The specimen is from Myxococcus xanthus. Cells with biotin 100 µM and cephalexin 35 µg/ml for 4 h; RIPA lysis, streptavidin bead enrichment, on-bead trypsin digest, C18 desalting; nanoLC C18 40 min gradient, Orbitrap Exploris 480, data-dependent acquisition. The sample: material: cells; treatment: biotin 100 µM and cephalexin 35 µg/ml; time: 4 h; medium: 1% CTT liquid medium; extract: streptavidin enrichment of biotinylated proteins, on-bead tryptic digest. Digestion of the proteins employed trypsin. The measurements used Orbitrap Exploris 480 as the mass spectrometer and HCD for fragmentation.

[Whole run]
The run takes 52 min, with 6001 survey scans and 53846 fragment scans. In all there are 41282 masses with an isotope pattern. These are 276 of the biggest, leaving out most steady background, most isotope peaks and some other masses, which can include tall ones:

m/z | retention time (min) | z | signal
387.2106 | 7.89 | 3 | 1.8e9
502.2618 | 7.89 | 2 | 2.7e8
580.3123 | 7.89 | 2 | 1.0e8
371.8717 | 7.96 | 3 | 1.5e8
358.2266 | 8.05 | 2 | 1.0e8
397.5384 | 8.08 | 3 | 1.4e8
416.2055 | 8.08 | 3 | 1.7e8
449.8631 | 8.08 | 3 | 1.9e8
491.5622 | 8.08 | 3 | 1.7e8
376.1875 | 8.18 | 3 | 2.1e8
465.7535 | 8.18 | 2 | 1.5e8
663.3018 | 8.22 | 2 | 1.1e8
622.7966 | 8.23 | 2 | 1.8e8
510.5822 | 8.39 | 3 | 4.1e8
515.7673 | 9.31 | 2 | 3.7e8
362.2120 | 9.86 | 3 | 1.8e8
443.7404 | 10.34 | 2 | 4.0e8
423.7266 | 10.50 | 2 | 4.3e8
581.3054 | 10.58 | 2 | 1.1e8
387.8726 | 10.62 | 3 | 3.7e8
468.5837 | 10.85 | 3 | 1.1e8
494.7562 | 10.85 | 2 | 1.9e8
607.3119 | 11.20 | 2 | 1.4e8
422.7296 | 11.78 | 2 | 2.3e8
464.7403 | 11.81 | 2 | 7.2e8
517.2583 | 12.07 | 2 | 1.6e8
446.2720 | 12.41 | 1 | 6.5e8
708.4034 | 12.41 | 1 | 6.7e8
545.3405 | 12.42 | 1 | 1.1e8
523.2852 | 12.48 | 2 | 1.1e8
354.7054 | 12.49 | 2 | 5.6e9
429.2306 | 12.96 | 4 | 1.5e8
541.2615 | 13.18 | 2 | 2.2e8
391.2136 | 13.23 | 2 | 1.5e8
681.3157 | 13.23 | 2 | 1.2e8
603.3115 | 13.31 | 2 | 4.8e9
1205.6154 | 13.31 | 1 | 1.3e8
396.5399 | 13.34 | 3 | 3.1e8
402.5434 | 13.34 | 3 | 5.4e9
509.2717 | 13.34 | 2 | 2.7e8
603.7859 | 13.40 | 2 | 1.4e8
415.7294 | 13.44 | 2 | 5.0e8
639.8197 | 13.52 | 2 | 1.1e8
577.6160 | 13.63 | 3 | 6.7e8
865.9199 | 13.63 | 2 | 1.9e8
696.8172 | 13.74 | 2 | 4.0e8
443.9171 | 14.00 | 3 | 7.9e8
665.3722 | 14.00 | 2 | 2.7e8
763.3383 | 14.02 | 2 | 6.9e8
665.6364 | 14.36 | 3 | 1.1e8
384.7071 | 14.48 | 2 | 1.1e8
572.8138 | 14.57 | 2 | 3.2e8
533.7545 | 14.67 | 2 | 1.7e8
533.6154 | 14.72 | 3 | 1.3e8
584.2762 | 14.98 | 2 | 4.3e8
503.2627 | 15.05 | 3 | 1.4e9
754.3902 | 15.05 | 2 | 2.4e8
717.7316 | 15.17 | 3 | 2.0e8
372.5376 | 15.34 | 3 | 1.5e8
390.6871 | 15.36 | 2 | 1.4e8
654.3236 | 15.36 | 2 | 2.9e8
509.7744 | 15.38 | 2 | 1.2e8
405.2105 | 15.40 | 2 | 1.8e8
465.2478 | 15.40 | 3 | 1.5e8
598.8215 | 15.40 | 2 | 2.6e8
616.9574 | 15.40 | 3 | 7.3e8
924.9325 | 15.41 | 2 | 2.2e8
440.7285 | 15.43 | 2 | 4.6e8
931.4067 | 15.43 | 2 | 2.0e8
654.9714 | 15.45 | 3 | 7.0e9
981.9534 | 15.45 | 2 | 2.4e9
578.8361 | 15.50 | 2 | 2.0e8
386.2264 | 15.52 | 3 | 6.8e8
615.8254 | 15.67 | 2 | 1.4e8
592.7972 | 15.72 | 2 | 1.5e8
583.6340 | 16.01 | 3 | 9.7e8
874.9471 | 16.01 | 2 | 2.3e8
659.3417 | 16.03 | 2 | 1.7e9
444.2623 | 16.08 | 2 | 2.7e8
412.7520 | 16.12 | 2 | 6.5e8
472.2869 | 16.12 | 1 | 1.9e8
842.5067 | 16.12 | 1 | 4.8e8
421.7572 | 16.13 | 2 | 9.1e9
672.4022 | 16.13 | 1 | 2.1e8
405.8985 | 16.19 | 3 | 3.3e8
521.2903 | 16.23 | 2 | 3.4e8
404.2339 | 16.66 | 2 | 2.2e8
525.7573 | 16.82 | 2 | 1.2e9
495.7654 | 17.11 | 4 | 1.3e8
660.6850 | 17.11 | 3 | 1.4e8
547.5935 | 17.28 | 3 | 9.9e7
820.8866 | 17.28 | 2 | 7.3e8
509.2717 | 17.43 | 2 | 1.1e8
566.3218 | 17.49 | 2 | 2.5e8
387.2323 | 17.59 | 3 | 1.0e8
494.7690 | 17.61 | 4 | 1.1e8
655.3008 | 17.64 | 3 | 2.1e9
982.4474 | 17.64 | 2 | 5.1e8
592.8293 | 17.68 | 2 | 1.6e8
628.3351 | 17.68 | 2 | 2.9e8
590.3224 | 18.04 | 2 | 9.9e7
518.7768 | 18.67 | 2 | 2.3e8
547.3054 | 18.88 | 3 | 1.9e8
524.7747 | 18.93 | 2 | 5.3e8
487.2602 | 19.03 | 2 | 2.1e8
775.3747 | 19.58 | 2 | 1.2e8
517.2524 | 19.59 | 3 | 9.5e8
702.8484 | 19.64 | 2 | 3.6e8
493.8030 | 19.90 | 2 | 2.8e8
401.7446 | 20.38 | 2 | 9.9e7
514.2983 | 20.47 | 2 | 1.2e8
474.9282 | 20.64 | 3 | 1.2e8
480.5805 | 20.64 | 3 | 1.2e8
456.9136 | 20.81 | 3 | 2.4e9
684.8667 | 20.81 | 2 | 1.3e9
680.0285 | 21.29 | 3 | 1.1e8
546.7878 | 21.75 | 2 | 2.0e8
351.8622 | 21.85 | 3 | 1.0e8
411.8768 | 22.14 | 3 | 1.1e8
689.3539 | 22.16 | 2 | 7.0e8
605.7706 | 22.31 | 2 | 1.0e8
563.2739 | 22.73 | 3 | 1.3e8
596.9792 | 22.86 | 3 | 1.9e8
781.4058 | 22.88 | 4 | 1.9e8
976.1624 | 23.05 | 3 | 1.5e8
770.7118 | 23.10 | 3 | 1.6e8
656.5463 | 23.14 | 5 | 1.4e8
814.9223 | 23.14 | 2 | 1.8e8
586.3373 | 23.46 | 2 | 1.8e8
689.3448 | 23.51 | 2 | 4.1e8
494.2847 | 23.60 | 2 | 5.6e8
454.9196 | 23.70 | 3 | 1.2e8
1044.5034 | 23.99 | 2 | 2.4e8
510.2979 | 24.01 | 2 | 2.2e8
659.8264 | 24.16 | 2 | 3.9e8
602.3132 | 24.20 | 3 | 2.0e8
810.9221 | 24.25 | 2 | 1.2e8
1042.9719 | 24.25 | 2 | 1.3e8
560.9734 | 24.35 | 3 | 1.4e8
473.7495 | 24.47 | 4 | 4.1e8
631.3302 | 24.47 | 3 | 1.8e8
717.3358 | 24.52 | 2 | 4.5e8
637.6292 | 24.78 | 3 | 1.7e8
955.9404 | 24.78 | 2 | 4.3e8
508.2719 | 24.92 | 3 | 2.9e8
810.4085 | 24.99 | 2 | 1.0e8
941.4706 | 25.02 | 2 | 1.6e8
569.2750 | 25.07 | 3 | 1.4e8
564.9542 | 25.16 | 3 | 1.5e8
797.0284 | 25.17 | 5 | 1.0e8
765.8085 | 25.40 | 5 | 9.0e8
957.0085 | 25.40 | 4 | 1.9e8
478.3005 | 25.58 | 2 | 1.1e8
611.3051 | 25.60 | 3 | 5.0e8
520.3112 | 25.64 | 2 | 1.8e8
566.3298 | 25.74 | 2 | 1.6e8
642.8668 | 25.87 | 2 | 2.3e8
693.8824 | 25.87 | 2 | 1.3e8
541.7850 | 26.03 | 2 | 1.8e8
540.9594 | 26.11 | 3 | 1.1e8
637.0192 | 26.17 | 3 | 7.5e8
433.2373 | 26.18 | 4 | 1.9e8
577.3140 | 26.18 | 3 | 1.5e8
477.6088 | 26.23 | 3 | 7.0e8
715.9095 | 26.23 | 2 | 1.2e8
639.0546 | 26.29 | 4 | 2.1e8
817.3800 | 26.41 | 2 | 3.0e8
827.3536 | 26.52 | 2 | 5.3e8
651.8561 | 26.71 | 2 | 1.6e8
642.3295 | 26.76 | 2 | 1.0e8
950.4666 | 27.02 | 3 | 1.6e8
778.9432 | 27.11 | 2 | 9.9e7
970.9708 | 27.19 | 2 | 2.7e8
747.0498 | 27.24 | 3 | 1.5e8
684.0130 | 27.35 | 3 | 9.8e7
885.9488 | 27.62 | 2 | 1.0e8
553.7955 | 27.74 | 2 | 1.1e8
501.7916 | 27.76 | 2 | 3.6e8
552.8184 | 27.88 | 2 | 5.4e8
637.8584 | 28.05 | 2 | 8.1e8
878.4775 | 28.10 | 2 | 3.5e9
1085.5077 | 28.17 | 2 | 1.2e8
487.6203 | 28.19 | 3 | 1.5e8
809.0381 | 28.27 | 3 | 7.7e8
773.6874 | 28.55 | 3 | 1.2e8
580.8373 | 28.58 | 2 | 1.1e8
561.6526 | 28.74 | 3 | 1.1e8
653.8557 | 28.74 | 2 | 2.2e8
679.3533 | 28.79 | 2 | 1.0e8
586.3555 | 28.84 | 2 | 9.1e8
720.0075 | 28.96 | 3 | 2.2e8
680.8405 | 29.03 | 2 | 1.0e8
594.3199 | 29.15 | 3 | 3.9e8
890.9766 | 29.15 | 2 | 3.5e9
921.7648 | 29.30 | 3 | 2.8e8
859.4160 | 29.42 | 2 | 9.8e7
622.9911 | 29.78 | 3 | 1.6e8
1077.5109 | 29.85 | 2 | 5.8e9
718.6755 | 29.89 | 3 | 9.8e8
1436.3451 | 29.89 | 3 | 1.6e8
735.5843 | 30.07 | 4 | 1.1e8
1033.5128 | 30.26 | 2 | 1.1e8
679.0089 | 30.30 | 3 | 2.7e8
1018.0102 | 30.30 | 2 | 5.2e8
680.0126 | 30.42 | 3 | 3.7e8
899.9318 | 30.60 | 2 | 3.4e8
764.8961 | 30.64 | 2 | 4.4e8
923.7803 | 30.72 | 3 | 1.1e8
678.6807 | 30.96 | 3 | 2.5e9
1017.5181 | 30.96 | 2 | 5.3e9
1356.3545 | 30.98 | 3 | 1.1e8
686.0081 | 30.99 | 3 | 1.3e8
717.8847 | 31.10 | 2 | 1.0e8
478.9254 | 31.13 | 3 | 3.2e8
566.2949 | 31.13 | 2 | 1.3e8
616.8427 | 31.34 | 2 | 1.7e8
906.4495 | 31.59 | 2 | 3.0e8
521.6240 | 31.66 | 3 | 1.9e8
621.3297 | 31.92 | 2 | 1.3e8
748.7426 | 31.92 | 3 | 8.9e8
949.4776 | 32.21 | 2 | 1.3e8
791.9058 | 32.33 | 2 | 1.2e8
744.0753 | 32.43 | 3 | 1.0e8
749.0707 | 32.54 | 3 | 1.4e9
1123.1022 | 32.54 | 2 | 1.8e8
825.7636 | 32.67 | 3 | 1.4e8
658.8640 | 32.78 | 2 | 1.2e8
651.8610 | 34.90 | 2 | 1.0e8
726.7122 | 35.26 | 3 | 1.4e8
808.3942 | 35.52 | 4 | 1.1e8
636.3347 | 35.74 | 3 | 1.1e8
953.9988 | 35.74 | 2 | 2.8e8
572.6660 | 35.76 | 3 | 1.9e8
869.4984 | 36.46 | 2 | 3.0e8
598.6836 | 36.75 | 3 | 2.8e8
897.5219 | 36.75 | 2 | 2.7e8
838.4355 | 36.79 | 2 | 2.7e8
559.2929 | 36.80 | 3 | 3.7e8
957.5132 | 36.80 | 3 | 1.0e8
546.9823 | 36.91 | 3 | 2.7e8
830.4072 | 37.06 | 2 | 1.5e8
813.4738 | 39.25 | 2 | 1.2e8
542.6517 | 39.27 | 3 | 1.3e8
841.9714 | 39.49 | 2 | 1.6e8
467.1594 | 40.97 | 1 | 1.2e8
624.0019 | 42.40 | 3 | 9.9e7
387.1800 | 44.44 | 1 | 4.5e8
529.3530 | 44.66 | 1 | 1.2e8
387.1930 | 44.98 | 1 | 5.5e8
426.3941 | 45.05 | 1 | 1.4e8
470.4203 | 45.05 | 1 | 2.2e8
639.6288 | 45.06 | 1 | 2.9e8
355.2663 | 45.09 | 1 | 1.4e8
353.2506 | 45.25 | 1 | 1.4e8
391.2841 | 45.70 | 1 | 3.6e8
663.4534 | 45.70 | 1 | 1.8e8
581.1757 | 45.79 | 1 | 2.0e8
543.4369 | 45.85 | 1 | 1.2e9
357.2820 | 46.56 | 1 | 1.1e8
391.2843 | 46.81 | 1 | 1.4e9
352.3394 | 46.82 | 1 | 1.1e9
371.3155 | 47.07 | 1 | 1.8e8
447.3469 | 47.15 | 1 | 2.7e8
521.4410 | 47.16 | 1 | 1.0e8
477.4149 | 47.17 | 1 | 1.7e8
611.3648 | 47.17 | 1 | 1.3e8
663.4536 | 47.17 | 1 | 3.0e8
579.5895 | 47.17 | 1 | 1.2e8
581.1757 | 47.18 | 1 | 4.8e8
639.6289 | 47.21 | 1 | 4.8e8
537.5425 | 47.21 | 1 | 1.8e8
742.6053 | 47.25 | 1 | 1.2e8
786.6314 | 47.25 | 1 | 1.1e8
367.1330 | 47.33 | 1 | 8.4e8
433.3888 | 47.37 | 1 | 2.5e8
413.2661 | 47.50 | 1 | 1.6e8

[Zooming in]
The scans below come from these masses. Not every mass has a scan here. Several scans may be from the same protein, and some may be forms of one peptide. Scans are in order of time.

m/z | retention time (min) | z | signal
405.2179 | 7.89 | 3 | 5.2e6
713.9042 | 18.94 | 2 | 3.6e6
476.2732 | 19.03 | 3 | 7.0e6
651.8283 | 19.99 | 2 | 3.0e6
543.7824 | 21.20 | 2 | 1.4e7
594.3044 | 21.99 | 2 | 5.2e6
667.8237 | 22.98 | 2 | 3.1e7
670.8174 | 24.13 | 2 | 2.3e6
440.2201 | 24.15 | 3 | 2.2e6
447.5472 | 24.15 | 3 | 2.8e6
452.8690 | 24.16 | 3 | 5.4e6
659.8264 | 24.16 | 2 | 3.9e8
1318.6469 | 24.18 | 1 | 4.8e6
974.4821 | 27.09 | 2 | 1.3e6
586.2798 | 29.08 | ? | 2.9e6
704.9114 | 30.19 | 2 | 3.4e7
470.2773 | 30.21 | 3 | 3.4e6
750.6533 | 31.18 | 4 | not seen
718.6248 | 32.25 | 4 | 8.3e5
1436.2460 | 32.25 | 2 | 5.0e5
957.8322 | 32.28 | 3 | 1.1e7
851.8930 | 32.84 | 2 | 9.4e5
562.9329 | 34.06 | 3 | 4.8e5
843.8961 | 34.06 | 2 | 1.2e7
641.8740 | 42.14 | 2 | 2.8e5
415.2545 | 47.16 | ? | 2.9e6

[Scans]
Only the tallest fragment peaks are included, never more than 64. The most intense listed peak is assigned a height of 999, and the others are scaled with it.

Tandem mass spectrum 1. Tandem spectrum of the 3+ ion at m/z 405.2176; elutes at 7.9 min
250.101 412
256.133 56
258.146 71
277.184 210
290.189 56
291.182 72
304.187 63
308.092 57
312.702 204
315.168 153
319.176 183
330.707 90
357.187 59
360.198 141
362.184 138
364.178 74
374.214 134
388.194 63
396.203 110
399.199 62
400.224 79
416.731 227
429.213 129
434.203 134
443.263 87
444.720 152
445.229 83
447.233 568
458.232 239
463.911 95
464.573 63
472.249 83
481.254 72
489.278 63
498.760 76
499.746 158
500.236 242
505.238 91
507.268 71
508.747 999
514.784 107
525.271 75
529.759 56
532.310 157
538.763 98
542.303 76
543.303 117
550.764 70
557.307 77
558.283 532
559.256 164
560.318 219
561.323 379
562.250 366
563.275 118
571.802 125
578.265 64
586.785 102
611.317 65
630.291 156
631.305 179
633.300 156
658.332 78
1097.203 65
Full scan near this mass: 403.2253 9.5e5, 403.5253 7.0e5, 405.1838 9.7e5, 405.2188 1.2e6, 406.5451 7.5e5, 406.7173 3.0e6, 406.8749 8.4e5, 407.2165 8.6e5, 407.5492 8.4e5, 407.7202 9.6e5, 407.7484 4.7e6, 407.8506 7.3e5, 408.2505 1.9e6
Putative peptide: GRKPAAAGADGSR - strong, 90%
From: Vegetative protein (vegA, P07935)
Annotation: 291.182 -> b_6^2+; 319.176 -> y_3; 388.194 -> y_9^2+; 434.203 -> y_4; 505.238 -> y_5; 633.300 -> y_7

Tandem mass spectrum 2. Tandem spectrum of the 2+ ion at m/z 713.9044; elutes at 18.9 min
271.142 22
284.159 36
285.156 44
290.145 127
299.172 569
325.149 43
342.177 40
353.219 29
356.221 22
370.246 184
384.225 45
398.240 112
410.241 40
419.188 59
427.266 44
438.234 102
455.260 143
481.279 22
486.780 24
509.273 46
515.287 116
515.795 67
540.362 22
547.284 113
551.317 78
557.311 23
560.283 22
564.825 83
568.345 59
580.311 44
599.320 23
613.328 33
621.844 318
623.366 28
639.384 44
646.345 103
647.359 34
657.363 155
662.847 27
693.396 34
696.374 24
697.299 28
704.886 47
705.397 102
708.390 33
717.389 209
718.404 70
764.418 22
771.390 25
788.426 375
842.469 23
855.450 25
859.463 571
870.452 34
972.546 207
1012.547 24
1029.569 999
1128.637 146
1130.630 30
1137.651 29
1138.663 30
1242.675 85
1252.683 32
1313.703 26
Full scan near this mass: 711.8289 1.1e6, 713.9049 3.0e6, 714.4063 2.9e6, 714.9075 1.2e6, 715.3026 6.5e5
Putative peptide: IANVGLAAAVKEDR - very strong, 99%
From: Alanine dehydrogenase (aldA, O68519)
Annotation: 271.142 -> int(NVG); 285.156 -> int(ANV); 290.145 -> y_2; 299.172 -> b_3; 342.177 -> int(ANVG); 370.246 -> a_4; 384.225 -> int(NVGL); 398.240 -> b_4; 419.188 -> y_3; 427.266 -> a_5; 438.234 -> b_5-NH3; 455.260 -> b_5; 486.780 -> y_9^2+; 515.287 -> y_10^2+; 547.284 -> y_4; 551.317 -> b_6-NH3; 564.825 -> y_11^2+; 568.345 -> b_6; 613.328 -> y_12-NH3^2+; 621.844 -> y_12^2+; 639.384 -> b_7; 646.345 -> y_5; 657.363 -> y_13^2+; 693.396 -> b_8-NH3; 705.397 -> prec-NH3^2+; 717.389 -> y_6; 788.426 -> y_7; 859.463 -> y_8; 972.546 -> y_9; 1012.547 -> y_10-NH3; 1029.569 -> y_10; 1128.637 -> y_11; 1242.675 -> y_12; 1252.683 -> b_13

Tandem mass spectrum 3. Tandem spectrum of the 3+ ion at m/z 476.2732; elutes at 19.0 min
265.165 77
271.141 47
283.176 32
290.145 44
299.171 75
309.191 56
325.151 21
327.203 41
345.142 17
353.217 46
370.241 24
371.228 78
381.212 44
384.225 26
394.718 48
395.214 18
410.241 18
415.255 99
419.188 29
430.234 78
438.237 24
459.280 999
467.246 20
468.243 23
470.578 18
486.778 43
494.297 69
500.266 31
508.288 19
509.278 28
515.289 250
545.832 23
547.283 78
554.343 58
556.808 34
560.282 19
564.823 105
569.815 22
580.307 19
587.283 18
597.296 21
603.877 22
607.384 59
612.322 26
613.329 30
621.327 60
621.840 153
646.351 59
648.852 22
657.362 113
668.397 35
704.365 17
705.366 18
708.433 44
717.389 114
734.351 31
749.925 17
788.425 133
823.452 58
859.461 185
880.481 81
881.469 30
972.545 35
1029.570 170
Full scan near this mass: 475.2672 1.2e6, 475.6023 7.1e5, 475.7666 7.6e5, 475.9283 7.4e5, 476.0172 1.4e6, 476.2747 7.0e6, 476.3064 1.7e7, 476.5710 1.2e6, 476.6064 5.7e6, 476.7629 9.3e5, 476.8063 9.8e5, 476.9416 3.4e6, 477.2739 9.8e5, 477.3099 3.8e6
Same neutral mass as scan 2, in a different charge state and at about the same time. Shared peaks include that scan's y_8, y_9, y_9^2+, y_10, y_10^2+, y_11^2+, y_12^2+ and y_13^2+.
Putative peptide: IANVGLAAAVKEDR - very strong, 99%
From: Alanine dehydrogenase (aldA, O68519)
Annotation: 271.141 -> int(NVG); 290.145 -> y_2; 299.171 -> b_3; 327.203 -> int(LAAA); 381.212 -> b_4-NH3; 384.225 -> int(NVGL); 394.718 -> y_7^2+; 419.188 -> y_3; 430.234 -> y_8^2+; 438.237 -> b_5-NH3; 486.778 -> y_9^2+; 515.289 -> y_10^2+; 547.283 -> y_4; 564.823 -> y_11^2+; 613.329 -> y_12-NH3^2+; 621.840 -> y_12^2+; 646.351 -> y_5; 648.852 -> y_13-NH3^2+; 657.362 -> y_13^2+; 717.389 -> y_6; 788.425 -> y_7; 859.461 -> y_8; 972.545 -> y_9; 1029.570 -> y_10
Probably mixed in: AGDTILFSK [z=2] - 345.142 -> b_4; 494.297 -> y_4; 607.384 -> y_5; 708.433 -> y_6; 823.452 -> y_7; 880.481 -> y_8

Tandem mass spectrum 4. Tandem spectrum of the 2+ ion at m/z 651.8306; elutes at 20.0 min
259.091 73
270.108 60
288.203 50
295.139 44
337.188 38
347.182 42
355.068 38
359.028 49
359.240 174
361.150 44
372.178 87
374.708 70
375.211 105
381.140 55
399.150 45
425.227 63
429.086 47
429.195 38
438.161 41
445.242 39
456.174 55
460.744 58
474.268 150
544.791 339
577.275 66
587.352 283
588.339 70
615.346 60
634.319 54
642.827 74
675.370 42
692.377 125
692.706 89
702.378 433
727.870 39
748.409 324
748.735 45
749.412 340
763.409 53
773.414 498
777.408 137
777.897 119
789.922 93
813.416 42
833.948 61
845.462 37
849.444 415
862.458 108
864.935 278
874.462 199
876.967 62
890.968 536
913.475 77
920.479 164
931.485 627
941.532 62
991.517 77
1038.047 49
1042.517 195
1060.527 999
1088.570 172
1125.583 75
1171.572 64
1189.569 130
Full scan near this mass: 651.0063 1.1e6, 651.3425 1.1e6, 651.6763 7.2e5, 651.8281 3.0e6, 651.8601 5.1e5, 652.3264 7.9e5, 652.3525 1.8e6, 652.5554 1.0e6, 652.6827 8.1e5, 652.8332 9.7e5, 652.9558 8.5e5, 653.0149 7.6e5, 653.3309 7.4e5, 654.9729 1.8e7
Putative peptide: LEEGTADLDALR - very strong, 99%
From: Vegetative protein (vegA, P07935)
Annotation: 259.091 -> int(EE); 288.203 -> y_2; 359.240 -> y_3; 372.178 -> b_3; 429.195 -> b_4; 474.268 -> y_4; 587.352 -> y_5; 642.827 -> prec-H2O^2+; 702.378 -> y_6; 773.414 -> y_7; 874.462 -> y_8; 913.475 -> y_9-H2O; 931.485 -> y_9; 1042.517 -> y_10-H2O; 1060.527 -> y_10; 1189.569 -> y_11

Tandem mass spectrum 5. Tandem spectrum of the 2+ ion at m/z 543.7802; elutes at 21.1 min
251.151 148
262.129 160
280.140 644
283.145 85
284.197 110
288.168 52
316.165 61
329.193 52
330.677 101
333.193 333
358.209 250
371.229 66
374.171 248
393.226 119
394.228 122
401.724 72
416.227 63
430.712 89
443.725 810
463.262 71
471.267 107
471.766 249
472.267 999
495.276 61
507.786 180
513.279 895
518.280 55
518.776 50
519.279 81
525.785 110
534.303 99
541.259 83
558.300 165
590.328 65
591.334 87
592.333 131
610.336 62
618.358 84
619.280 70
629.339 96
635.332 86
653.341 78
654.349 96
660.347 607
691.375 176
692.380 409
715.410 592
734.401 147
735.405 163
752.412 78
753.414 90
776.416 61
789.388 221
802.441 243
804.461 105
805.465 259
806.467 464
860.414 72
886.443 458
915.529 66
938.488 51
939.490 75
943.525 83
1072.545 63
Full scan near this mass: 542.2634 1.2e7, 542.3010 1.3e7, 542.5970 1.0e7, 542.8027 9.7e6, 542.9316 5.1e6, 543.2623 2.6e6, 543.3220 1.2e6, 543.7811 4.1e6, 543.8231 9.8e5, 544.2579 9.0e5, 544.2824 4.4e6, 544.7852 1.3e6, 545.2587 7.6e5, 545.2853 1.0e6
Putative peptide: SLPEFPSPGR - very strong, 99%
From: diguanylate cyclase (HNV28_36875, A0A7Y4IR32)
Annotation: 329.193 -> y_3; 330.677 -> y_6^2+; 374.171 -> int(PEF); 416.227 -> y_4; 443.725 -> y_8^2+; 513.279 -> y_5; 660.347 -> y_6; 789.388 -> y_7; 886.443 -> y_8

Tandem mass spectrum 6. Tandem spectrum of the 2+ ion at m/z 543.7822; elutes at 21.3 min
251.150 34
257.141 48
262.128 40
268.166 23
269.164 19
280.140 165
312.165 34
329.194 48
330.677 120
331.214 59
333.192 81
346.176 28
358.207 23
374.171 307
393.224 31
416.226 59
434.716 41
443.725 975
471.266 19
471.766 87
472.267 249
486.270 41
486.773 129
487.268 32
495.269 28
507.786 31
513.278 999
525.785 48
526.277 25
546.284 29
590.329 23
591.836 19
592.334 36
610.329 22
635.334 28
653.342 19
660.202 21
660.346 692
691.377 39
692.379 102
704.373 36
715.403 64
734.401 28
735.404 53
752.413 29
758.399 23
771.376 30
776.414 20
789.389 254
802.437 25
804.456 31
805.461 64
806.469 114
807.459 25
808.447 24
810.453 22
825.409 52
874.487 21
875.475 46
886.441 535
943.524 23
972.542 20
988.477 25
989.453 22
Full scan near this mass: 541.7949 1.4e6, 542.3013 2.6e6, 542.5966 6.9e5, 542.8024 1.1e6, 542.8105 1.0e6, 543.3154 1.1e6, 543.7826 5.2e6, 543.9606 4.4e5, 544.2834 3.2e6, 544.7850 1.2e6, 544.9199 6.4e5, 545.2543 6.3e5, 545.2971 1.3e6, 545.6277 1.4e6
Same precursor as scan 5 and at about the same time. Shared peaks include that scan's y_3, y_4, y_5, y_6, y_6^2+, y_7, y_8 and y_8^2+.
Putative peptide: SLPEFPSPGR - very strong, 99%
From: diguanylate cyclase (HNV28_36875, A0A7Y4IR32)
Annotation: 257.141 -> y_5^2+; 312.165 -> y_3-NH3; 329.194 -> y_3; 330.677 -> y_6^2+; 374.171 -> int(PEF); 416.226 -> y_4; 434.716 -> y_8-H2O^2+; 443.725 -> y_8^2+; 495.269 -> y_5-H2O; 513.278 -> y_5; 660.346 -> y_6; 771.376 -> y_7-H2O; 789.389 -> y_7; 886.441 -> y_8

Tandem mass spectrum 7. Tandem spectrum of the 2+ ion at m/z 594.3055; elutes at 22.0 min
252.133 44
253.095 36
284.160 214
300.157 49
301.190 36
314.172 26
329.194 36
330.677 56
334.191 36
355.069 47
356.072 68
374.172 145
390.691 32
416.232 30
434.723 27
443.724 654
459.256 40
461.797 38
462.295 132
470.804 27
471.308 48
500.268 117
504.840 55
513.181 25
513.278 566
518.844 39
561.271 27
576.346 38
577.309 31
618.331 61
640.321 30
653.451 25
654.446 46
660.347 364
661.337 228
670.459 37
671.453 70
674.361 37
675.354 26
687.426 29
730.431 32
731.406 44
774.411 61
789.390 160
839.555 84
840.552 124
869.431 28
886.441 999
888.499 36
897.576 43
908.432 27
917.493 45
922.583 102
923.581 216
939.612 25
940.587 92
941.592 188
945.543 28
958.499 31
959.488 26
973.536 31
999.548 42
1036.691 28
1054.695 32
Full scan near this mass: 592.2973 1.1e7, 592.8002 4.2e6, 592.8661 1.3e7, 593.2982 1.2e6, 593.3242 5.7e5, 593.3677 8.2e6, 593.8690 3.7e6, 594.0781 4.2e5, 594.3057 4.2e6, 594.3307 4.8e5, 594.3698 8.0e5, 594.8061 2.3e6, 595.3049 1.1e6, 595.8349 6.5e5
Compared with scan 6, the neutral mass is about 101.05 Da heavier. Shared peaks include that scan's y_3, y_5, y_6, y_6^2+, y_7, y_8 and y_8^2+.
Putative peptide: TSLPEFPSPGR - very strong, 99%
From: diguanylate cyclase (HNV28_36875, A0A7Y4IR32)
Annotation: 284.160 -> b_3-H2O; 329.194 -> y_3; 330.677 -> y_6^2+; 374.172 -> int(PEF); 434.723 -> y_8-H2O^2+; 443.724 -> y_8^2+; 500.268 -> y_9^2+; 513.278 -> y_5; 660.347 -> y_6; 789.390 -> y_7; 886.441 -> y_8

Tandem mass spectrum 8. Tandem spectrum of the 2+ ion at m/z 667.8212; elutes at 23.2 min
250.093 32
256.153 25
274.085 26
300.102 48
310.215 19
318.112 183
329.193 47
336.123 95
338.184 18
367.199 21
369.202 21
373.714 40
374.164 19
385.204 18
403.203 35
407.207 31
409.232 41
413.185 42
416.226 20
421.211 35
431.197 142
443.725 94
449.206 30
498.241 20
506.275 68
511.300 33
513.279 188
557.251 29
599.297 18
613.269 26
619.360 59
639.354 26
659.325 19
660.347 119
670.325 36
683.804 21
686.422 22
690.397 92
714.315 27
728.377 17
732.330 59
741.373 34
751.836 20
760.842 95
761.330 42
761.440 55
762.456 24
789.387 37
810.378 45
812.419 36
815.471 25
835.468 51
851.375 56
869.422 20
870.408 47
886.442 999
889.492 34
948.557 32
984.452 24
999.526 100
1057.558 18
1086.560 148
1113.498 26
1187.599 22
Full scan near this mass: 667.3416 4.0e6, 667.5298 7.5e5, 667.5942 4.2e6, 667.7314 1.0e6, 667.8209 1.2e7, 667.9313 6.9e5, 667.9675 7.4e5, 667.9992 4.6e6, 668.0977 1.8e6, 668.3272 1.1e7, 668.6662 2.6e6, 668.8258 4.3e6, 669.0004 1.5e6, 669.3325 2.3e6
Against scan 7, the neutral mass is about 147.03 Da heavier. The peaks in common include scan 7's y_3, y_5, y_6, y_7, y_8 and y_8^2+.
Putative peptide: M[+15.9949]TSLPEFPSPGR - very strong, 99%
From: diguanylate cyclase (HNV28_36875, A0A7Y4IR32)
Annotation: 318.112 -> b_3-H2O; 329.193 -> y_3; 336.123 -> b_3; 416.226 -> y_4; 421.211 -> a_4; 431.197 -> b_4-H2O; 443.725 -> y_8^2+; 449.206 -> b_4; 513.279 -> y_5; 660.347 -> y_6; 789.387 -> y_7; 869.422 -> y_8-NH3; 886.442 -> y_8; 999.526 -> y_9; 1086.560 -> y_10; 1187.599 -> y_11
Probably mixed in: SGVAHFAAENEQAAIVMTR [z=3] - 407.207 -> y_3; 506.275 -> y_4; 599.297 -> b_6; 619.360 -> y_5; 690.397 -> y_6; 741.373 -> b_8; 870.408 -> b_9; 889.492 -> y_8; 984.452 -> b_10; 1113.498 -> b_11

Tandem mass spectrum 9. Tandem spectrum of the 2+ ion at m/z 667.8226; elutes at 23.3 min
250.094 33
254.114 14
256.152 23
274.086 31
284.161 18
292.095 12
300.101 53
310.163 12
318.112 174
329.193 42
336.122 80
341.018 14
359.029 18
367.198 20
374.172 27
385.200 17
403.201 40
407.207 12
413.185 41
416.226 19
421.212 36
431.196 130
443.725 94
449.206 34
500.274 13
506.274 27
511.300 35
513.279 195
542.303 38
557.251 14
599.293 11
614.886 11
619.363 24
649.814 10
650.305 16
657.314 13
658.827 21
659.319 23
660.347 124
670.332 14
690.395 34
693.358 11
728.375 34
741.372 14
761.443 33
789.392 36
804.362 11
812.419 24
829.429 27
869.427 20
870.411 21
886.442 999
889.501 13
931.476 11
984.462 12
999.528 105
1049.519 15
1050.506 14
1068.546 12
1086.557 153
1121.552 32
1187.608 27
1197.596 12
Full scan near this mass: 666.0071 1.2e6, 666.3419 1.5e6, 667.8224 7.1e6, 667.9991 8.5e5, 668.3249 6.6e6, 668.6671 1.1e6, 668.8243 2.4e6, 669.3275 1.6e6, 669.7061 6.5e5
Same precursor as scan 8 and at about the same time. Shared peaks include scan 8's y_5, y_6, y_7, y_8, y_8^2+, y_9, y_10 and y_11.
Putative peptide: M[+15.9949]TSLPEFPSPGR - very strong, 99%
From: diguanylate cyclase (HNV28_36875, A0A7Y4IR32)
Annotation: 318.112 -> b_3-H2O; 329.193 -> y_3; 336.122 -> b_3; 374.172 -> int(PEF); 416.226 -> y_4; 421.212 -> a_4; 431.196 -> b_4-H2O; 443.725 -> y_8^2+; 449.206 -> b_4; 513.279 -> y_5; 660.347 -> y_6; 789.392 -> y_7; 804.362 -> b_7-H2O; 886.442 -> y_8; 999.528 -> y_9; 1068.546 -> y_10-H2O; 1086.557 -> y_10; 1187.608 -> y_11
Probably mixed in: SGVAHFAAENEQAAIVMTR [z=3] - 407.207 -> y_3; 506.274 -> y_4; 599.293 -> b_6; 619.363 -> y_5; 670.332 -> b_7; 690.395 -> y_6; 741.372 -> b_8; 870.411 -> b_9

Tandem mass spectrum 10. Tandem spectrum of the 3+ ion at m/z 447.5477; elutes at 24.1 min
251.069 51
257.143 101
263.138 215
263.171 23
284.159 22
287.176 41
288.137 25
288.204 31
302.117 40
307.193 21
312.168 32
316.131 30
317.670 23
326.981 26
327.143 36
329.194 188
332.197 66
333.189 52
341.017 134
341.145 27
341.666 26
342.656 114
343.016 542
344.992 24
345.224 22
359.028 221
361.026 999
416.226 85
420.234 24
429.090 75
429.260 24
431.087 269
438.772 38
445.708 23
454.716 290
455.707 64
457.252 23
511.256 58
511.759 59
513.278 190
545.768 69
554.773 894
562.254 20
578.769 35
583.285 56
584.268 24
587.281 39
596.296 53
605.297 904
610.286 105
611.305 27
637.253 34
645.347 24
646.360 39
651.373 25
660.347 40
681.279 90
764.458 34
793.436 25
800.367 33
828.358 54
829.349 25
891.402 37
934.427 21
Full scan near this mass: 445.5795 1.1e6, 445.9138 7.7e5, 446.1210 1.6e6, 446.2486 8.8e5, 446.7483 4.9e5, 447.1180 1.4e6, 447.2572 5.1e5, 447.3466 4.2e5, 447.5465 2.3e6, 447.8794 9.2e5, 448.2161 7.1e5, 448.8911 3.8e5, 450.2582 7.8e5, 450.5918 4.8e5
Relative to scan 9, this peptide measures about 5.99 Da heavier. The peaks in common include scan 9's y_3, y_4, y_5 and y_6.
Putative peptide: MTSLPEFPSPGR, carrying a sodium ion in place of a proton (+21.982 Da) at an undetermined site - strong, 90%
From: diguanylate cyclase (HNV28_36875, A0A7Y4IR32)
Annotation: 257.143 -> y_5^2+; 302.117 -> b_3-H2O; 312.168 -> y_3-NH3; 329.194 -> y_3; 416.226 -> y_4; 445.708 -> y_8-H2O^2+; 454.716 -> y_8^2+; 511.256 -> y_9^2+; 511.759 -> y_9^2+ isotope; 513.278 -> y_5; 545.768 -> y_10-H2O^2+; 554.773 -> y_10^2+; 596.296 -> y_11-H2O^2+; 605.297 -> y_11^2+; 660.347 -> y_6; 800.367 -> a_7; 828.358 -> b_7; 891.402 -> y_8-NH3

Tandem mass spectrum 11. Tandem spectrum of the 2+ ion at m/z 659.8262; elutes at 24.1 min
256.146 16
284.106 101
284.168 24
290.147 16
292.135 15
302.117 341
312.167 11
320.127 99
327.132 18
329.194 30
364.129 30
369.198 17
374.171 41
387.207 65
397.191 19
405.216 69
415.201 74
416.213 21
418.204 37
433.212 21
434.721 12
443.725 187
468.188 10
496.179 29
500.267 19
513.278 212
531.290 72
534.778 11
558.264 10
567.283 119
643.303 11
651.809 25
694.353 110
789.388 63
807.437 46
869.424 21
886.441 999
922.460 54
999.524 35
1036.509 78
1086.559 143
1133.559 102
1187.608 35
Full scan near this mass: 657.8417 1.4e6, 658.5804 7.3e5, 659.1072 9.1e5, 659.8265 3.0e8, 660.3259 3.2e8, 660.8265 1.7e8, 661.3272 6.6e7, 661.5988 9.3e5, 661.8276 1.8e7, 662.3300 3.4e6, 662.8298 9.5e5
Compared with scan 8, the neutral mass is about 15.99 Da lighter. Shared peaks include scan 8's y_3, y_5, y_7, y_8, y_8^2+, y_9, y_10 and y_11. Moved by the same mass: scan 8's b_3 to 320.127, b_4 to 433.212.
Putative peptide: MTSLPEFPSPGR - very strong, 99%
From: diguanylate cyclase (HNV28_36875, A0A7Y4IR32)
Annotation: 292.135 -> a_3; 302.117 -> b_3-H2O; 312.167 -> y_3-NH3; 320.127 -> b_3; 329.194 -> y_3; 374.171 -> int(PEF); 405.216 -> a_4; 415.201 -> b_4-H2O; 433.212 -> b_4; 434.721 -> y_8-H2O^2+; 443.725 -> y_8^2+; 500.267 -> y_9^2+; 513.278 -> y_5; 534.778 -> y_10-H2O^2+; 789.388 -> y_7; 869.424 -> y_8-NH3; 886.441 -> y_8; 999.524 -> y_9; 1086.559 -> y_10; 1187.608 -> y_11
Probably mixed in: WPNDLYLQDR [z=2] - 290.147 -> y_2; 418.204 -> y_3; 531.290 -> y_4; 694.353 -> y_5; 807.437 -> y_6; 922.460 -> y_7; 1036.509 -> y_8; 1133.559 -> y_9

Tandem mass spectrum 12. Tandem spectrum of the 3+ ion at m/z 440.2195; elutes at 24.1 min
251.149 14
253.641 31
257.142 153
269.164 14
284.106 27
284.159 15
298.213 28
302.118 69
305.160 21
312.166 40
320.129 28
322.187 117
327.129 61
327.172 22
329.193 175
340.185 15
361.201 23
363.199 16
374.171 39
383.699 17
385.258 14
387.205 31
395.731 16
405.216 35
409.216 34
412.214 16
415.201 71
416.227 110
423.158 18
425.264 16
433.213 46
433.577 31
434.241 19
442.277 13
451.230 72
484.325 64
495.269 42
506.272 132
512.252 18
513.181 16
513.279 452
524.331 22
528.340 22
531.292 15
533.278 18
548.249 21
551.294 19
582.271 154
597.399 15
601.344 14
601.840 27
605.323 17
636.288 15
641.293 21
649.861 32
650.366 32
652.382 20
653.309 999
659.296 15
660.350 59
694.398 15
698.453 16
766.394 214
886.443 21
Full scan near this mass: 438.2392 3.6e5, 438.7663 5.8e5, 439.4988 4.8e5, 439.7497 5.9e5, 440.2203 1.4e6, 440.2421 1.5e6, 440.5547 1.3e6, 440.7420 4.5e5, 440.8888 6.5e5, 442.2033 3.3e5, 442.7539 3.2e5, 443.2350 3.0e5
Same neutral mass as scan 11, in a different charge state and at about the same time. The peaks in common include that scan's b_3, b_4, y_3, y_5 and y_8.
Putative peptide: MTSLPEFPSPGR - very strong, 99%
From: diguanylate cyclase (HNV28_36875, A0A7Y4IR32)
Annotation: 257.142 -> y_5^2+; 302.118 -> b_3-H2O; 312.166 -> y_3-NH3; 320.129 -> b_3; 329.193 -> y_3; 340.185 -> int(LPE); 374.171 -> int(PEF); 405.216 -> a_4; 415.201 -> b_4-H2O; 416.227 -> y_4; 433.213 -> b_4; 495.269 -> y_5-H2O; 512.252 -> b_5-H2O; 513.279 -> y_5; 641.293 -> b_6-H2O; 659.296 -> b_6; 660.350 -> y_6; 886.443 -> y_8

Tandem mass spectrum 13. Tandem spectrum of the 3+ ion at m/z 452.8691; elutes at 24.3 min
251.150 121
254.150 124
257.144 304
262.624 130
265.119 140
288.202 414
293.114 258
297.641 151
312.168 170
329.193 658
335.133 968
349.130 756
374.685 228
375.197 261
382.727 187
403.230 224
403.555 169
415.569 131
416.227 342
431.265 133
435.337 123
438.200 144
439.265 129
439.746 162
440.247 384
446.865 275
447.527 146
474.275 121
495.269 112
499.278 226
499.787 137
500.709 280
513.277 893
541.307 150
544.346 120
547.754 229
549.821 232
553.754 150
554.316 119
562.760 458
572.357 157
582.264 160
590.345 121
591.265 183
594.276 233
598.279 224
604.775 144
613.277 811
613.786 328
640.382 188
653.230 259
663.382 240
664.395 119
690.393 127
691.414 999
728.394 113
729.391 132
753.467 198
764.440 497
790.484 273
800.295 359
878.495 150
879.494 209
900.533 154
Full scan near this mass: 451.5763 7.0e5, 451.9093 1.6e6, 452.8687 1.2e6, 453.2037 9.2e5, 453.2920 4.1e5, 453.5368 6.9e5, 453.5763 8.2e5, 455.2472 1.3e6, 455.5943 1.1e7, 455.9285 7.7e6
Putative peptide: MTSLPEFPSPGR with a calcium ion in place of two protons (+37.947 Da) (unlocalised) - weak, 40%
From: diguanylate cyclase (HNV28_36875, A0A7Y4IR32), if the peptide is right
Annotation: 257.144 -> y_5^2+; 312.168 -> y_3-NH3; 329.193 -> y_3; 416.227 -> y_4; 446.865 -> prec-H2O^3+; 495.269 -> y_5-H2O; 513.277 -> y_5; 553.754 -> y_10-H2O^2+; 562.760 -> y_10^2+; 604.775 -> y_11-NH3^2+; 613.277 -> y_11^2+

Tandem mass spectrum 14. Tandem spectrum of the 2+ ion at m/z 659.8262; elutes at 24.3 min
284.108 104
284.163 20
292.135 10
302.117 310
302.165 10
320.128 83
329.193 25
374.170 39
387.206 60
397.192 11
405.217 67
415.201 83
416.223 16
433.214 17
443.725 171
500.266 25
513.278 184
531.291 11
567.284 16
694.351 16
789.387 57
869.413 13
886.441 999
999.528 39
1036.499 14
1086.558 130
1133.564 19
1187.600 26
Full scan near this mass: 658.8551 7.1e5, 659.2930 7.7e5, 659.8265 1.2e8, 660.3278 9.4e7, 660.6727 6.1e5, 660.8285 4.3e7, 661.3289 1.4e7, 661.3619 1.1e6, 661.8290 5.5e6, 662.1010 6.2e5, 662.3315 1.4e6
Same precursor as scan 11 and at about the same time. Shared peaks include that scan's y_5, y_7, y_8, y_8^2+, y_9, y_9^2+, y_10 and y_11.
Putative peptide: MTSLPEFPSPGR - very strong, 99%
From: diguanylate cyclase (HNV28_36875, A0A7Y4IR32)
Annotation: 292.135 -> a_3; 302.117 -> b_3-H2O; 320.128 -> b_3; 329.193 -> y_3; 374.170 -> int(PEF); 405.217 -> a_4; 415.201 -> b_4-H2O; 416.223 -> y_4; 433.214 -> b_4; 443.725 -> y_8^2+; 500.266 -> y_9^2+; 513.278 -> y_5; 789.387 -> y_7; 869.413 -> y_8-NH3; 886.441 -> y_8; 999.528 -> y_9; 1086.558 -> y_10; 1187.600 -> y_11
Probably mixed in: WPNDLYLQDR [z=2] - 531.291 -> y_4; 694.351 -> y_5; 1036.499 -> y_8; 1133.564 -> y_9

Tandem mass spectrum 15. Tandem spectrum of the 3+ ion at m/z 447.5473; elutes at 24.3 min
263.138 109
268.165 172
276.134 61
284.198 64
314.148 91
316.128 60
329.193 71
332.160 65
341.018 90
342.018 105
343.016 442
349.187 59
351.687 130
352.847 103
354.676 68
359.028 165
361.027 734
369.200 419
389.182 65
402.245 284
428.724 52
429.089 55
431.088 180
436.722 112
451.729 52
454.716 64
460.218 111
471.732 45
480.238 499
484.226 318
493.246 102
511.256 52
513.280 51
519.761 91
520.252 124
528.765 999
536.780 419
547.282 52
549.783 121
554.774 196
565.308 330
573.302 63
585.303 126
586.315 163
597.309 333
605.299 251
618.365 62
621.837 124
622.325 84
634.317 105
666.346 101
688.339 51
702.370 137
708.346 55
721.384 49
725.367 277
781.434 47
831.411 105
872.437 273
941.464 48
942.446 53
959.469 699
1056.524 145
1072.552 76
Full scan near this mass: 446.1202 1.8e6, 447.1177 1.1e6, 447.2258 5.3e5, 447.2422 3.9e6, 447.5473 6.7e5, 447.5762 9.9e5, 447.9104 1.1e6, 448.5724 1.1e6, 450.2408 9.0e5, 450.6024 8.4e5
Putative peptide: MTSLPEFPSPGR with a sodium ion in place of a proton (+21.982 Da); the site is not settled - weak, 40%
From: diguanylate cyclase (HNV28_36875, A0A7Y4IR32), if the peptide is right
Annotation: 329.193 -> y_3; 454.716 -> y_8^2+; 511.256 -> y_9^2+; 513.280 -> y_5; 554.774 -> y_10^2+; 605.299 -> y_11^2+

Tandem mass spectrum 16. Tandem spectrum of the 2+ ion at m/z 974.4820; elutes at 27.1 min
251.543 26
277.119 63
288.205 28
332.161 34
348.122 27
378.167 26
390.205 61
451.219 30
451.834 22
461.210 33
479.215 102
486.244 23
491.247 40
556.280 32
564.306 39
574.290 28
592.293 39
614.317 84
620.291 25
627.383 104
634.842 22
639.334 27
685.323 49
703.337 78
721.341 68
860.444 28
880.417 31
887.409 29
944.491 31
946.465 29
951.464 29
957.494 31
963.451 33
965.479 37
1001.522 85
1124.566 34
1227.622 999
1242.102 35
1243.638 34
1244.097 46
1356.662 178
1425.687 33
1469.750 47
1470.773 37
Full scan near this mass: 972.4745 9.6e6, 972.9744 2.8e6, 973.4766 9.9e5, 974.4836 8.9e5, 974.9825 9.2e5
Putative peptide: TTFELEPEGTSEPIELR - strong, 90%
From: Periplasmic glucans biosynthesis protein MdoG (mdoG, Q1D9R8)
Annotation: 277.119 -> int(FE); 288.205 -> y_2; 332.161 -> b_3-H2O; 378.167 -> int(TFE); 390.205 -> int(FEL); 451.219 -> a_4; 461.210 -> b_4-H2O; 479.215 -> b_4; 564.306 -> a_5; 574.290 -> b_5-H2O; 592.293 -> b_5; 614.317 -> y_11^2+; 627.383 -> y_5; 703.337 -> b_6-H2O; 721.341 -> b_6; 944.491 -> y_8; 965.479 -> prec-H2O^2+; 1001.522 -> y_9; 1227.622 -> y_11; 1356.662 -> y_12; 1469.750 -> y_13

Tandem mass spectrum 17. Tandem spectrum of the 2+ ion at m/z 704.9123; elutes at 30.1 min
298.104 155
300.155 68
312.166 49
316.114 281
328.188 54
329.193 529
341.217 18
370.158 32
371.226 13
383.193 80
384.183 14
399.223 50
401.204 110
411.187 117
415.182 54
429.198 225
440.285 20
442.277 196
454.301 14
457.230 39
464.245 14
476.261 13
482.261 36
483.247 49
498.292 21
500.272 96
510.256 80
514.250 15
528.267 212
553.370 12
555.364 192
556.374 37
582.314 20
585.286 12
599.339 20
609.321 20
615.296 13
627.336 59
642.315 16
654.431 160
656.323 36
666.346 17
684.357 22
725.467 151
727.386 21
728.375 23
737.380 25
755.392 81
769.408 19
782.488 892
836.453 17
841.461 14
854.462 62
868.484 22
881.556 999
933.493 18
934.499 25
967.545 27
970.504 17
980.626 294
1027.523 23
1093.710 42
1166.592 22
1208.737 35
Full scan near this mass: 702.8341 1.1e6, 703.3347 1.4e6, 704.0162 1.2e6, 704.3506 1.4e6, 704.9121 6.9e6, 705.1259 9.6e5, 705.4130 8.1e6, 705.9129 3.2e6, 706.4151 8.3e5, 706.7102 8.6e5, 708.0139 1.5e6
Putative peptide: EADLVVGAVLIPGR - very strong, 99%
From: Alanine dehydrogenase (aldA, O68519)
Annotation: 298.104 -> b_3-H2O; 300.155 -> int(ADL); 312.166 -> y_3-NH3; 316.114 -> b_3; 328.188 -> int(DLV); 329.193 -> y_3; 341.217 -> int(GAVL); 399.223 -> int(ADLV); 401.204 -> a_4; 411.187 -> b_4-H2O; 429.198 -> b_4; 442.277 -> y_4; 500.272 -> a_5; 510.256 -> b_5-H2O; 528.267 -> b_5; 555.364 -> y_5; 599.339 -> a_6; 609.321 -> b_6-H2O; 627.336 -> b_6; 654.431 -> y_6; 666.346 -> b_7-H2O; 684.357 -> b_7; 725.467 -> y_7; 737.380 -> b_8-H2O; 755.392 -> b_8; 782.488 -> y_8; 836.453 -> b_9-H2O; 854.462 -> b_9; 881.556 -> y_9; 967.545 -> b_10; 980.626 -> y_10; 1093.710 -> y_11; 1208.737 -> y_12

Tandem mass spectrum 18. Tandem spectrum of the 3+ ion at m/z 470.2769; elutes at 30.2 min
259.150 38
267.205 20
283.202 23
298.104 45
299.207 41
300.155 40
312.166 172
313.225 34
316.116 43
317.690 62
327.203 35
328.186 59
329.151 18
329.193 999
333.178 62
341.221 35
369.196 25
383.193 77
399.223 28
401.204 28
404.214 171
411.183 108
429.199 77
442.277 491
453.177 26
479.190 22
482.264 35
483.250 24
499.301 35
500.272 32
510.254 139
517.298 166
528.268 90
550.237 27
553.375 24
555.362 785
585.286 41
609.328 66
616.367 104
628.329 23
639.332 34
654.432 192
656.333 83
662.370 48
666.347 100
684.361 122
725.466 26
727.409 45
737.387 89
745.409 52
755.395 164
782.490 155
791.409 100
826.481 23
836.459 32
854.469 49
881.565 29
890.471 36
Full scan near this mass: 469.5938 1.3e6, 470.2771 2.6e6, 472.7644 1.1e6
The same neutral mass as scan 17, in a different charge state and at about the same time. The peaks in common include that scan's b_9, y_3, y_4, y_5, y_6, y_7, y_8 and y_9.
Putative peptide: EADLVVGAVLIPGR - very strong, 99%
From: Alanine dehydrogenase (aldA, O68519)
Annotation: 298.104 -> b_3-H2O; 300.155 -> int(ADL); 312.166 -> y_3-NH3; 316.116 -> b_3; 327.203 -> int(VVGA); 328.186 -> int(DLV); 329.193 -> y_3; 341.221 -> int(GAVL); 399.223 -> int(ADLV); 401.204 -> a_4; 411.183 -> b_4-H2O; 429.199 -> b_4; 442.277 -> y_4; 500.272 -> a_5; 510.254 -> b_5-H2O; 528.268 -> b_5; 555.362 -> y_5; 609.328 -> b_6-H2O; 654.432 -> y_6; 666.347 -> b_7-H2O; 684.361 -> b_7; 725.466 -> y_7; 737.387 -> b_8-H2O; 755.395 -> b_8; 782.490 -> y_8; 836.459 -> b_9-H2O; 854.469 -> b_9; 881.565 -> y_9
Probably mixed in: KIAWYEVLAGEK [z=3] - 313.225 -> b_3; 333.178 -> y_3; 404.214 -> y_4; 499.301 -> b_4; 517.298 -> y_5; 616.367 -> y_6; 662.370 -> b_5; 745.409 -> y_7; 791.409 -> b_6

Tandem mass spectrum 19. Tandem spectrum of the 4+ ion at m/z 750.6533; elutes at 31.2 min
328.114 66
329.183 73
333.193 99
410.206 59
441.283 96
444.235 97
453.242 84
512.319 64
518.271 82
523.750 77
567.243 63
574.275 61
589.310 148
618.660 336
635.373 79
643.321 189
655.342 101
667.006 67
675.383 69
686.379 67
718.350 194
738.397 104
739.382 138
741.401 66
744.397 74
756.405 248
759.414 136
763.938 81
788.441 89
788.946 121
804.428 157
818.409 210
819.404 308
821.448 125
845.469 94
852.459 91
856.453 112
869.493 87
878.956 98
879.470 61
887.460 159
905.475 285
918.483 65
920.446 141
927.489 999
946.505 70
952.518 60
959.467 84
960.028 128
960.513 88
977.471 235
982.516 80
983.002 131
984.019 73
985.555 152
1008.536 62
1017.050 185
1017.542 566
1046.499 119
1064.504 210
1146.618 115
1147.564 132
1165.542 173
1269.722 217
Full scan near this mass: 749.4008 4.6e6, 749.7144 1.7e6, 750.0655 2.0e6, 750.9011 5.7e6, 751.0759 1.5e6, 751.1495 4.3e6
Putative peptide: KAAAVAYETLQPDDGSLPLLKPMSEVAGK - strong, 90%
From: Alanine dehydrogenase (aldA, O68519)
Annotation: 328.114 -> int(PDD); 441.283 -> b_5; 444.235 -> b_9-H2O^2+; 453.242 -> b_9^2+; 512.319 -> b_6; 618.660 -> y_18^3+; 635.373 -> y_12^2+; 675.383 -> b_7; 763.938 -> y_15^2+; 804.428 -> b_8; 818.409 -> y_8; 821.448 -> y_16^2+; 878.956 -> y_17^2+; 887.460 -> b_9-H2O; 905.475 -> b_9; 918.483 -> y_18-H2O^2+; 927.489 -> y_18^2+; 946.505 -> y_9; 982.516 -> y_19-H2O^2+; 983.002 -> y_19-NH3^2+; 1146.618 -> b_11; 1269.722 -> y_12

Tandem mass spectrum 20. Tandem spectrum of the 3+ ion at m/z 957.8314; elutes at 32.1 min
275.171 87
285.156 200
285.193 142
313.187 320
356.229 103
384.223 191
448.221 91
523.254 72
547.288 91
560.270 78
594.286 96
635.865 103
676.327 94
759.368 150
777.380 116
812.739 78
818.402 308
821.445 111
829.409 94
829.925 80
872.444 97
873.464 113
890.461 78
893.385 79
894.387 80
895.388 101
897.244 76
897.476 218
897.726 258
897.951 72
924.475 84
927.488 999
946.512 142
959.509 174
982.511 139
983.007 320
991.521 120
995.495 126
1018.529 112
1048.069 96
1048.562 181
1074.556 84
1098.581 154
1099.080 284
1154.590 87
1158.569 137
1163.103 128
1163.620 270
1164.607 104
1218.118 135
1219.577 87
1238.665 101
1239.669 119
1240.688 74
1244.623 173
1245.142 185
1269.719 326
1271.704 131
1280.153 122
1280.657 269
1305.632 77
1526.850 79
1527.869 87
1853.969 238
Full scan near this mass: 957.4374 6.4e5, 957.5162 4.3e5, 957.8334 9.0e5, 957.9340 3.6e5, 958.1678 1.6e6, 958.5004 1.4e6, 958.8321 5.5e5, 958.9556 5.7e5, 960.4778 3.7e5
Relative to scan 19, this peptide measures about 128.11 Da lighter. Shared peaks include scan 19's y_8, y_9, y_12, y_16^2+ and y_18^2+. Moved by the same mass: scan 19's b_8 to 676.327 (b_7 here), b_9 to 777.380 (b_8 here), b_11 to 1018.529 (b_10 here).
Putative peptide: AAAVAYETLQPDDGSLPLLKPMSEVAGK - strong, 90%
From: Alanine dehydrogenase (aldA, O68519)
Annotation: 275.171 -> y_3; 285.193 -> a_4; 313.187 -> b_4; 356.229 -> y_4-H2O; 384.223 -> b_5; 547.288 -> b_6; 676.327 -> b_7; 759.368 -> b_8-H2O; 777.380 -> b_8; 818.402 -> y_8; 821.445 -> y_16^2+; 872.444 -> b_9-H2O; 890.461 -> b_9; 927.488 -> y_18^2+; 946.512 -> y_9; 982.511 -> y_19-H2O^2+; 983.007 -> y_19-NH3^2+; 991.521 -> y_19^2+; 1018.529 -> b_10; 1048.069 -> y_20^2+; 1048.562 -> y_20^2+ isotope; 1098.581 -> y_21^2+; 1099.080 -> y_21^2+ isotope; 1154.590 -> y_22-NH3^2+; 1163.103 -> y_22^2+; 1244.623 -> y_23^2+; 1269.719 -> y_12; 1280.153 -> y_24^2+; 1280.657 -> y_24^2+ isotope; 1526.850 -> y_15; 1853.969 -> y_18

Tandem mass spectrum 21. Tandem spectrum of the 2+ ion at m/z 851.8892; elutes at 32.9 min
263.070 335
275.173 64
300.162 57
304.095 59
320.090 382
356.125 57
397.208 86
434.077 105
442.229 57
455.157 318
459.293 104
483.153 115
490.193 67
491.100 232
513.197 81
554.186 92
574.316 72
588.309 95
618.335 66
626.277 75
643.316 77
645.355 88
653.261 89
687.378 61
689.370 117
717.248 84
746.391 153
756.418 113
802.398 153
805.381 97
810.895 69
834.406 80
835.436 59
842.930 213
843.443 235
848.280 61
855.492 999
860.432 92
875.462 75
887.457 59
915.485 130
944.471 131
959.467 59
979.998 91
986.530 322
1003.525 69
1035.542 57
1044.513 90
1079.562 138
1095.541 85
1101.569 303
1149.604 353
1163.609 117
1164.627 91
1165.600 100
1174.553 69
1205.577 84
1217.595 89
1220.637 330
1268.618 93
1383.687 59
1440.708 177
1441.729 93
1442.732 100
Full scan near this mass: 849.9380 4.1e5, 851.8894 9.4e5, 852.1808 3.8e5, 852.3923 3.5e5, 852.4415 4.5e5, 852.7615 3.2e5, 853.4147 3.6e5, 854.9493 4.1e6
Putative peptide: DM[+15.9949]GYAYMPIADALAGK - strong, 90%
From: Alanine dehydrogenase (aldA, O68519)
Annotation: 263.070 -> b_2; 275.173 -> y_3; 320.090 -> b_3; 397.208 -> int(PIAD); 455.157 -> a_4; 459.293 -> y_5; 483.153 -> b_4; 490.193 -> b_5-CH4SO; 554.186 -> b_5; 574.316 -> y_6; 645.355 -> y_7; 717.248 -> b_6; 848.280 -> b_7; 855.492 -> y_9; 986.530 -> y_10; 1149.604 -> y_11; 1220.637 -> y_12; 1383.687 -> y_13; 1440.708 -> y_14

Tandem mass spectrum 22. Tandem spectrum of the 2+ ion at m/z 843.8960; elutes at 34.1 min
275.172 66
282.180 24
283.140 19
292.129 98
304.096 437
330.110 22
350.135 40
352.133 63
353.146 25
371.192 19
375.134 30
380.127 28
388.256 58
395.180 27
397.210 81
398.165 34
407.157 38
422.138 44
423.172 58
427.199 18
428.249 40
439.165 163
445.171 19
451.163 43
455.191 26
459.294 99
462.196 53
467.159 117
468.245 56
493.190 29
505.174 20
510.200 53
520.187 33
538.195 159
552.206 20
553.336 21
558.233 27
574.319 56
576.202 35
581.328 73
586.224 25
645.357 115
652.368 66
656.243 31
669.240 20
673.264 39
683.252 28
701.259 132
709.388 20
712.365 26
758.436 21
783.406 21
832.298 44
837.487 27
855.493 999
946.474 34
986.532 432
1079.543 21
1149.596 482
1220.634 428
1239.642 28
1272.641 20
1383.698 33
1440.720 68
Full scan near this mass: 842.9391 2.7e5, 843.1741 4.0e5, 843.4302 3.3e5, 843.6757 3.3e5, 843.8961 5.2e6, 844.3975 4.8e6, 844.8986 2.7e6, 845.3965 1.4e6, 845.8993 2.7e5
Compared with scan 21, this peptide measures about 15.99 Da lighter. Recurring here: that scan's y_6, y_7, y_9, y_10, y_11, y_12, y_13 and y_14. Moved by the same mass: that scan's b_3 to 304.096, b_4 to 467.159, b_5 to 538.195, b_6 to 701.259, b_7 to 832.298.
Putative peptide: DMGYAYMPIADALAGK - very strong, 99%
From: Alanine dehydrogenase (aldA, O68519)
Annotation: 275.172 -> y_3; 282.180 -> int(PIA); 292.129 -> int(GYA); 304.096 -> b_3; 352.133 -> int(MGY); 371.192 -> int(IADA); 388.256 -> y_4; 397.210 -> int(PIAD); 423.172 -> int(MGYA); 428.249 -> y_9^2+; 439.165 -> a_4; 455.191 -> int(GYAY); 459.294 -> y_5; 467.159 -> b_4; 468.245 -> int(PIADA); 510.200 -> a_5; 520.187 -> b_5-H2O; 538.195 -> b_5; 574.319 -> y_6; 581.328 -> int(PIADAL); 645.357 -> y_7; 673.264 -> a_6; 683.252 -> b_6-H2O; 701.259 -> b_6; 758.436 -> y_8; 832.298 -> b_7; 837.487 -> y_9-H2O; 855.493 -> y_9; 986.532 -> y_10; 1149.596 -> y_11; 1220.634 -> y_12; 1383.698 -> y_13; 1440.720 -> y_14

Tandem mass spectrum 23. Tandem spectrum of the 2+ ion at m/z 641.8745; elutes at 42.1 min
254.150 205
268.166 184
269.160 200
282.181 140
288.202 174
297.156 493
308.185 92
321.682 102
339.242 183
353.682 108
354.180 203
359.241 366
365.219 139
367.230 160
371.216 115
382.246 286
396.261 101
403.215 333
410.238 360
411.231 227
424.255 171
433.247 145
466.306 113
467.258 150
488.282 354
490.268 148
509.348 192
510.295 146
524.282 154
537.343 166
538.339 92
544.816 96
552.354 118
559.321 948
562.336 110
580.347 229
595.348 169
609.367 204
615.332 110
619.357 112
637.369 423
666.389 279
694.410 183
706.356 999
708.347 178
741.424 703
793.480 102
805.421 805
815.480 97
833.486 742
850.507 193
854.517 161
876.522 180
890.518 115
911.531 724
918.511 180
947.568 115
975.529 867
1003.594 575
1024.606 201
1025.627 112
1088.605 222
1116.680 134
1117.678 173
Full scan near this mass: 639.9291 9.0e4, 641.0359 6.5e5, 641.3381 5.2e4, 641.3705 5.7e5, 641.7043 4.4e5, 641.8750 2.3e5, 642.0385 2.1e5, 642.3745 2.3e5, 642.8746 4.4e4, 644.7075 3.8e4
Putative peptide: LAPLAEVVGPLFG - strong, 90%
From: Vegetative protein (vegA, P07935)
Annotation: 282.181 -> b_3; 433.247 -> y_4; 466.306 -> b_5; 490.268 -> y_5; 595.348 -> b_6; 694.410 -> b_7; 793.480 -> b_8; 850.507 -> b_9; 947.568 -> b_10

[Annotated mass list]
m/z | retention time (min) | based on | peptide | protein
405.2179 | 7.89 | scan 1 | GRKPAAAGADGSR | vegA
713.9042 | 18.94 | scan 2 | IANVGLAAAVKEDR | aldA
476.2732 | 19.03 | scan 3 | IANVGLAAAVKEDR | aldA
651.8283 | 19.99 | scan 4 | LEEGTADLDALR | vegA
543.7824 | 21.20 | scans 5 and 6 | SLPEFPSPGR | diguanylate cyclase (A0A7Y4IR32)
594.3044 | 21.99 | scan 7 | TSLPEFPSPGR | diguanylate cyclase (A0A7Y4IR32)
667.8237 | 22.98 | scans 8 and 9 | M[+15.9949]TSLPEFPSPGR | diguanylate cyclase (A0A7Y4IR32)
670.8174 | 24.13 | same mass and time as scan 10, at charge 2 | MTSLPEFPSPGR + a sodium ion in place of a proton (+21.982 Da) (site open) | diguanylate cyclase (A0A7Y4IR32)
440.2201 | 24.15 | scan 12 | MTSLPEFPSPGR | diguanylate cyclase (A0A7Y4IR32)
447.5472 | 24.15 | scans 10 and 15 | MTSLPEFPSPGR and a sodium ion in place of a proton (+21.982 Da), position not fixed by the fragments | diguanylate cyclase (A0A7Y4IR32)
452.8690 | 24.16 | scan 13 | MTSLPEFPSPGR + a calcium ion in place of two protons (+37.947 Da) (site open) (only a guess) | diguanylate cyclase (A0A7Y4IR32), if the peptide is right
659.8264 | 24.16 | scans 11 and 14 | MTSLPEFPSPGR | diguanylate cyclase (A0A7Y4IR32)
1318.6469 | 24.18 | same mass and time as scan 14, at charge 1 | MTSLPEFPSPGR | diguanylate cyclase (A0A7Y4IR32)
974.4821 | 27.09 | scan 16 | TTFELEPEGTSEPIELR | mdoG
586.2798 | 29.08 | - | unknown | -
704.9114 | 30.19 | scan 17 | EADLVVGAVLIPGR | aldA
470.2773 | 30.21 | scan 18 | EADLVVGAVLIPGR | aldA
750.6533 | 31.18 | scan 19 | KAAAVAYETLQPDDGSLPLLKPMSEVAGK | aldA
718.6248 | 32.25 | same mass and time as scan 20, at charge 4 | AAAVAYETLQPDDGSLPLLKPMSEVAGK | aldA
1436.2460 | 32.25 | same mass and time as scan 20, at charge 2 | AAAVAYETLQPDDGSLPLLKPMSEVAGK | aldA
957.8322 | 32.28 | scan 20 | AAAVAYETLQPDDGSLPLLKPMSEVAGK | aldA
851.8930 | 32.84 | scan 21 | DM[+15.9949]GYAYMPIADALAGK | aldA
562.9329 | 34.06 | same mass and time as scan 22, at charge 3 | DMGYAYMPIADALAGK | aldA
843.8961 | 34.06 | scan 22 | DMGYAYMPIADALAGK | aldA
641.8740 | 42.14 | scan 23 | LAPLAEVVGPLFG | vegA
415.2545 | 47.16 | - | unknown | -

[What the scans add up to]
- Scans 1, 4 and 23: 3 peptides of Vegetative protein (vegA, P07935). These scans cover residues 29-40, 46-58 and 95-107 of its 178 residues.
- Scans 2, 3, 17, 18, 19, 20, 21 and 22: 5 peptides of Alanine dehydrogenase (aldA, O68519). These scans cover residues 112-140, 232-245, 325-338 and 359-374 of its 374 residues.
- Scans 5, 6, 7, 8, 9, 10, 11, 12 and 14: 3 peptides of diguanylate cyclase (HNV28_36875, A0A7Y4IR32). These scans cover residues 1-12 of its 722 residues. Scans 13 and 15 may belong here too.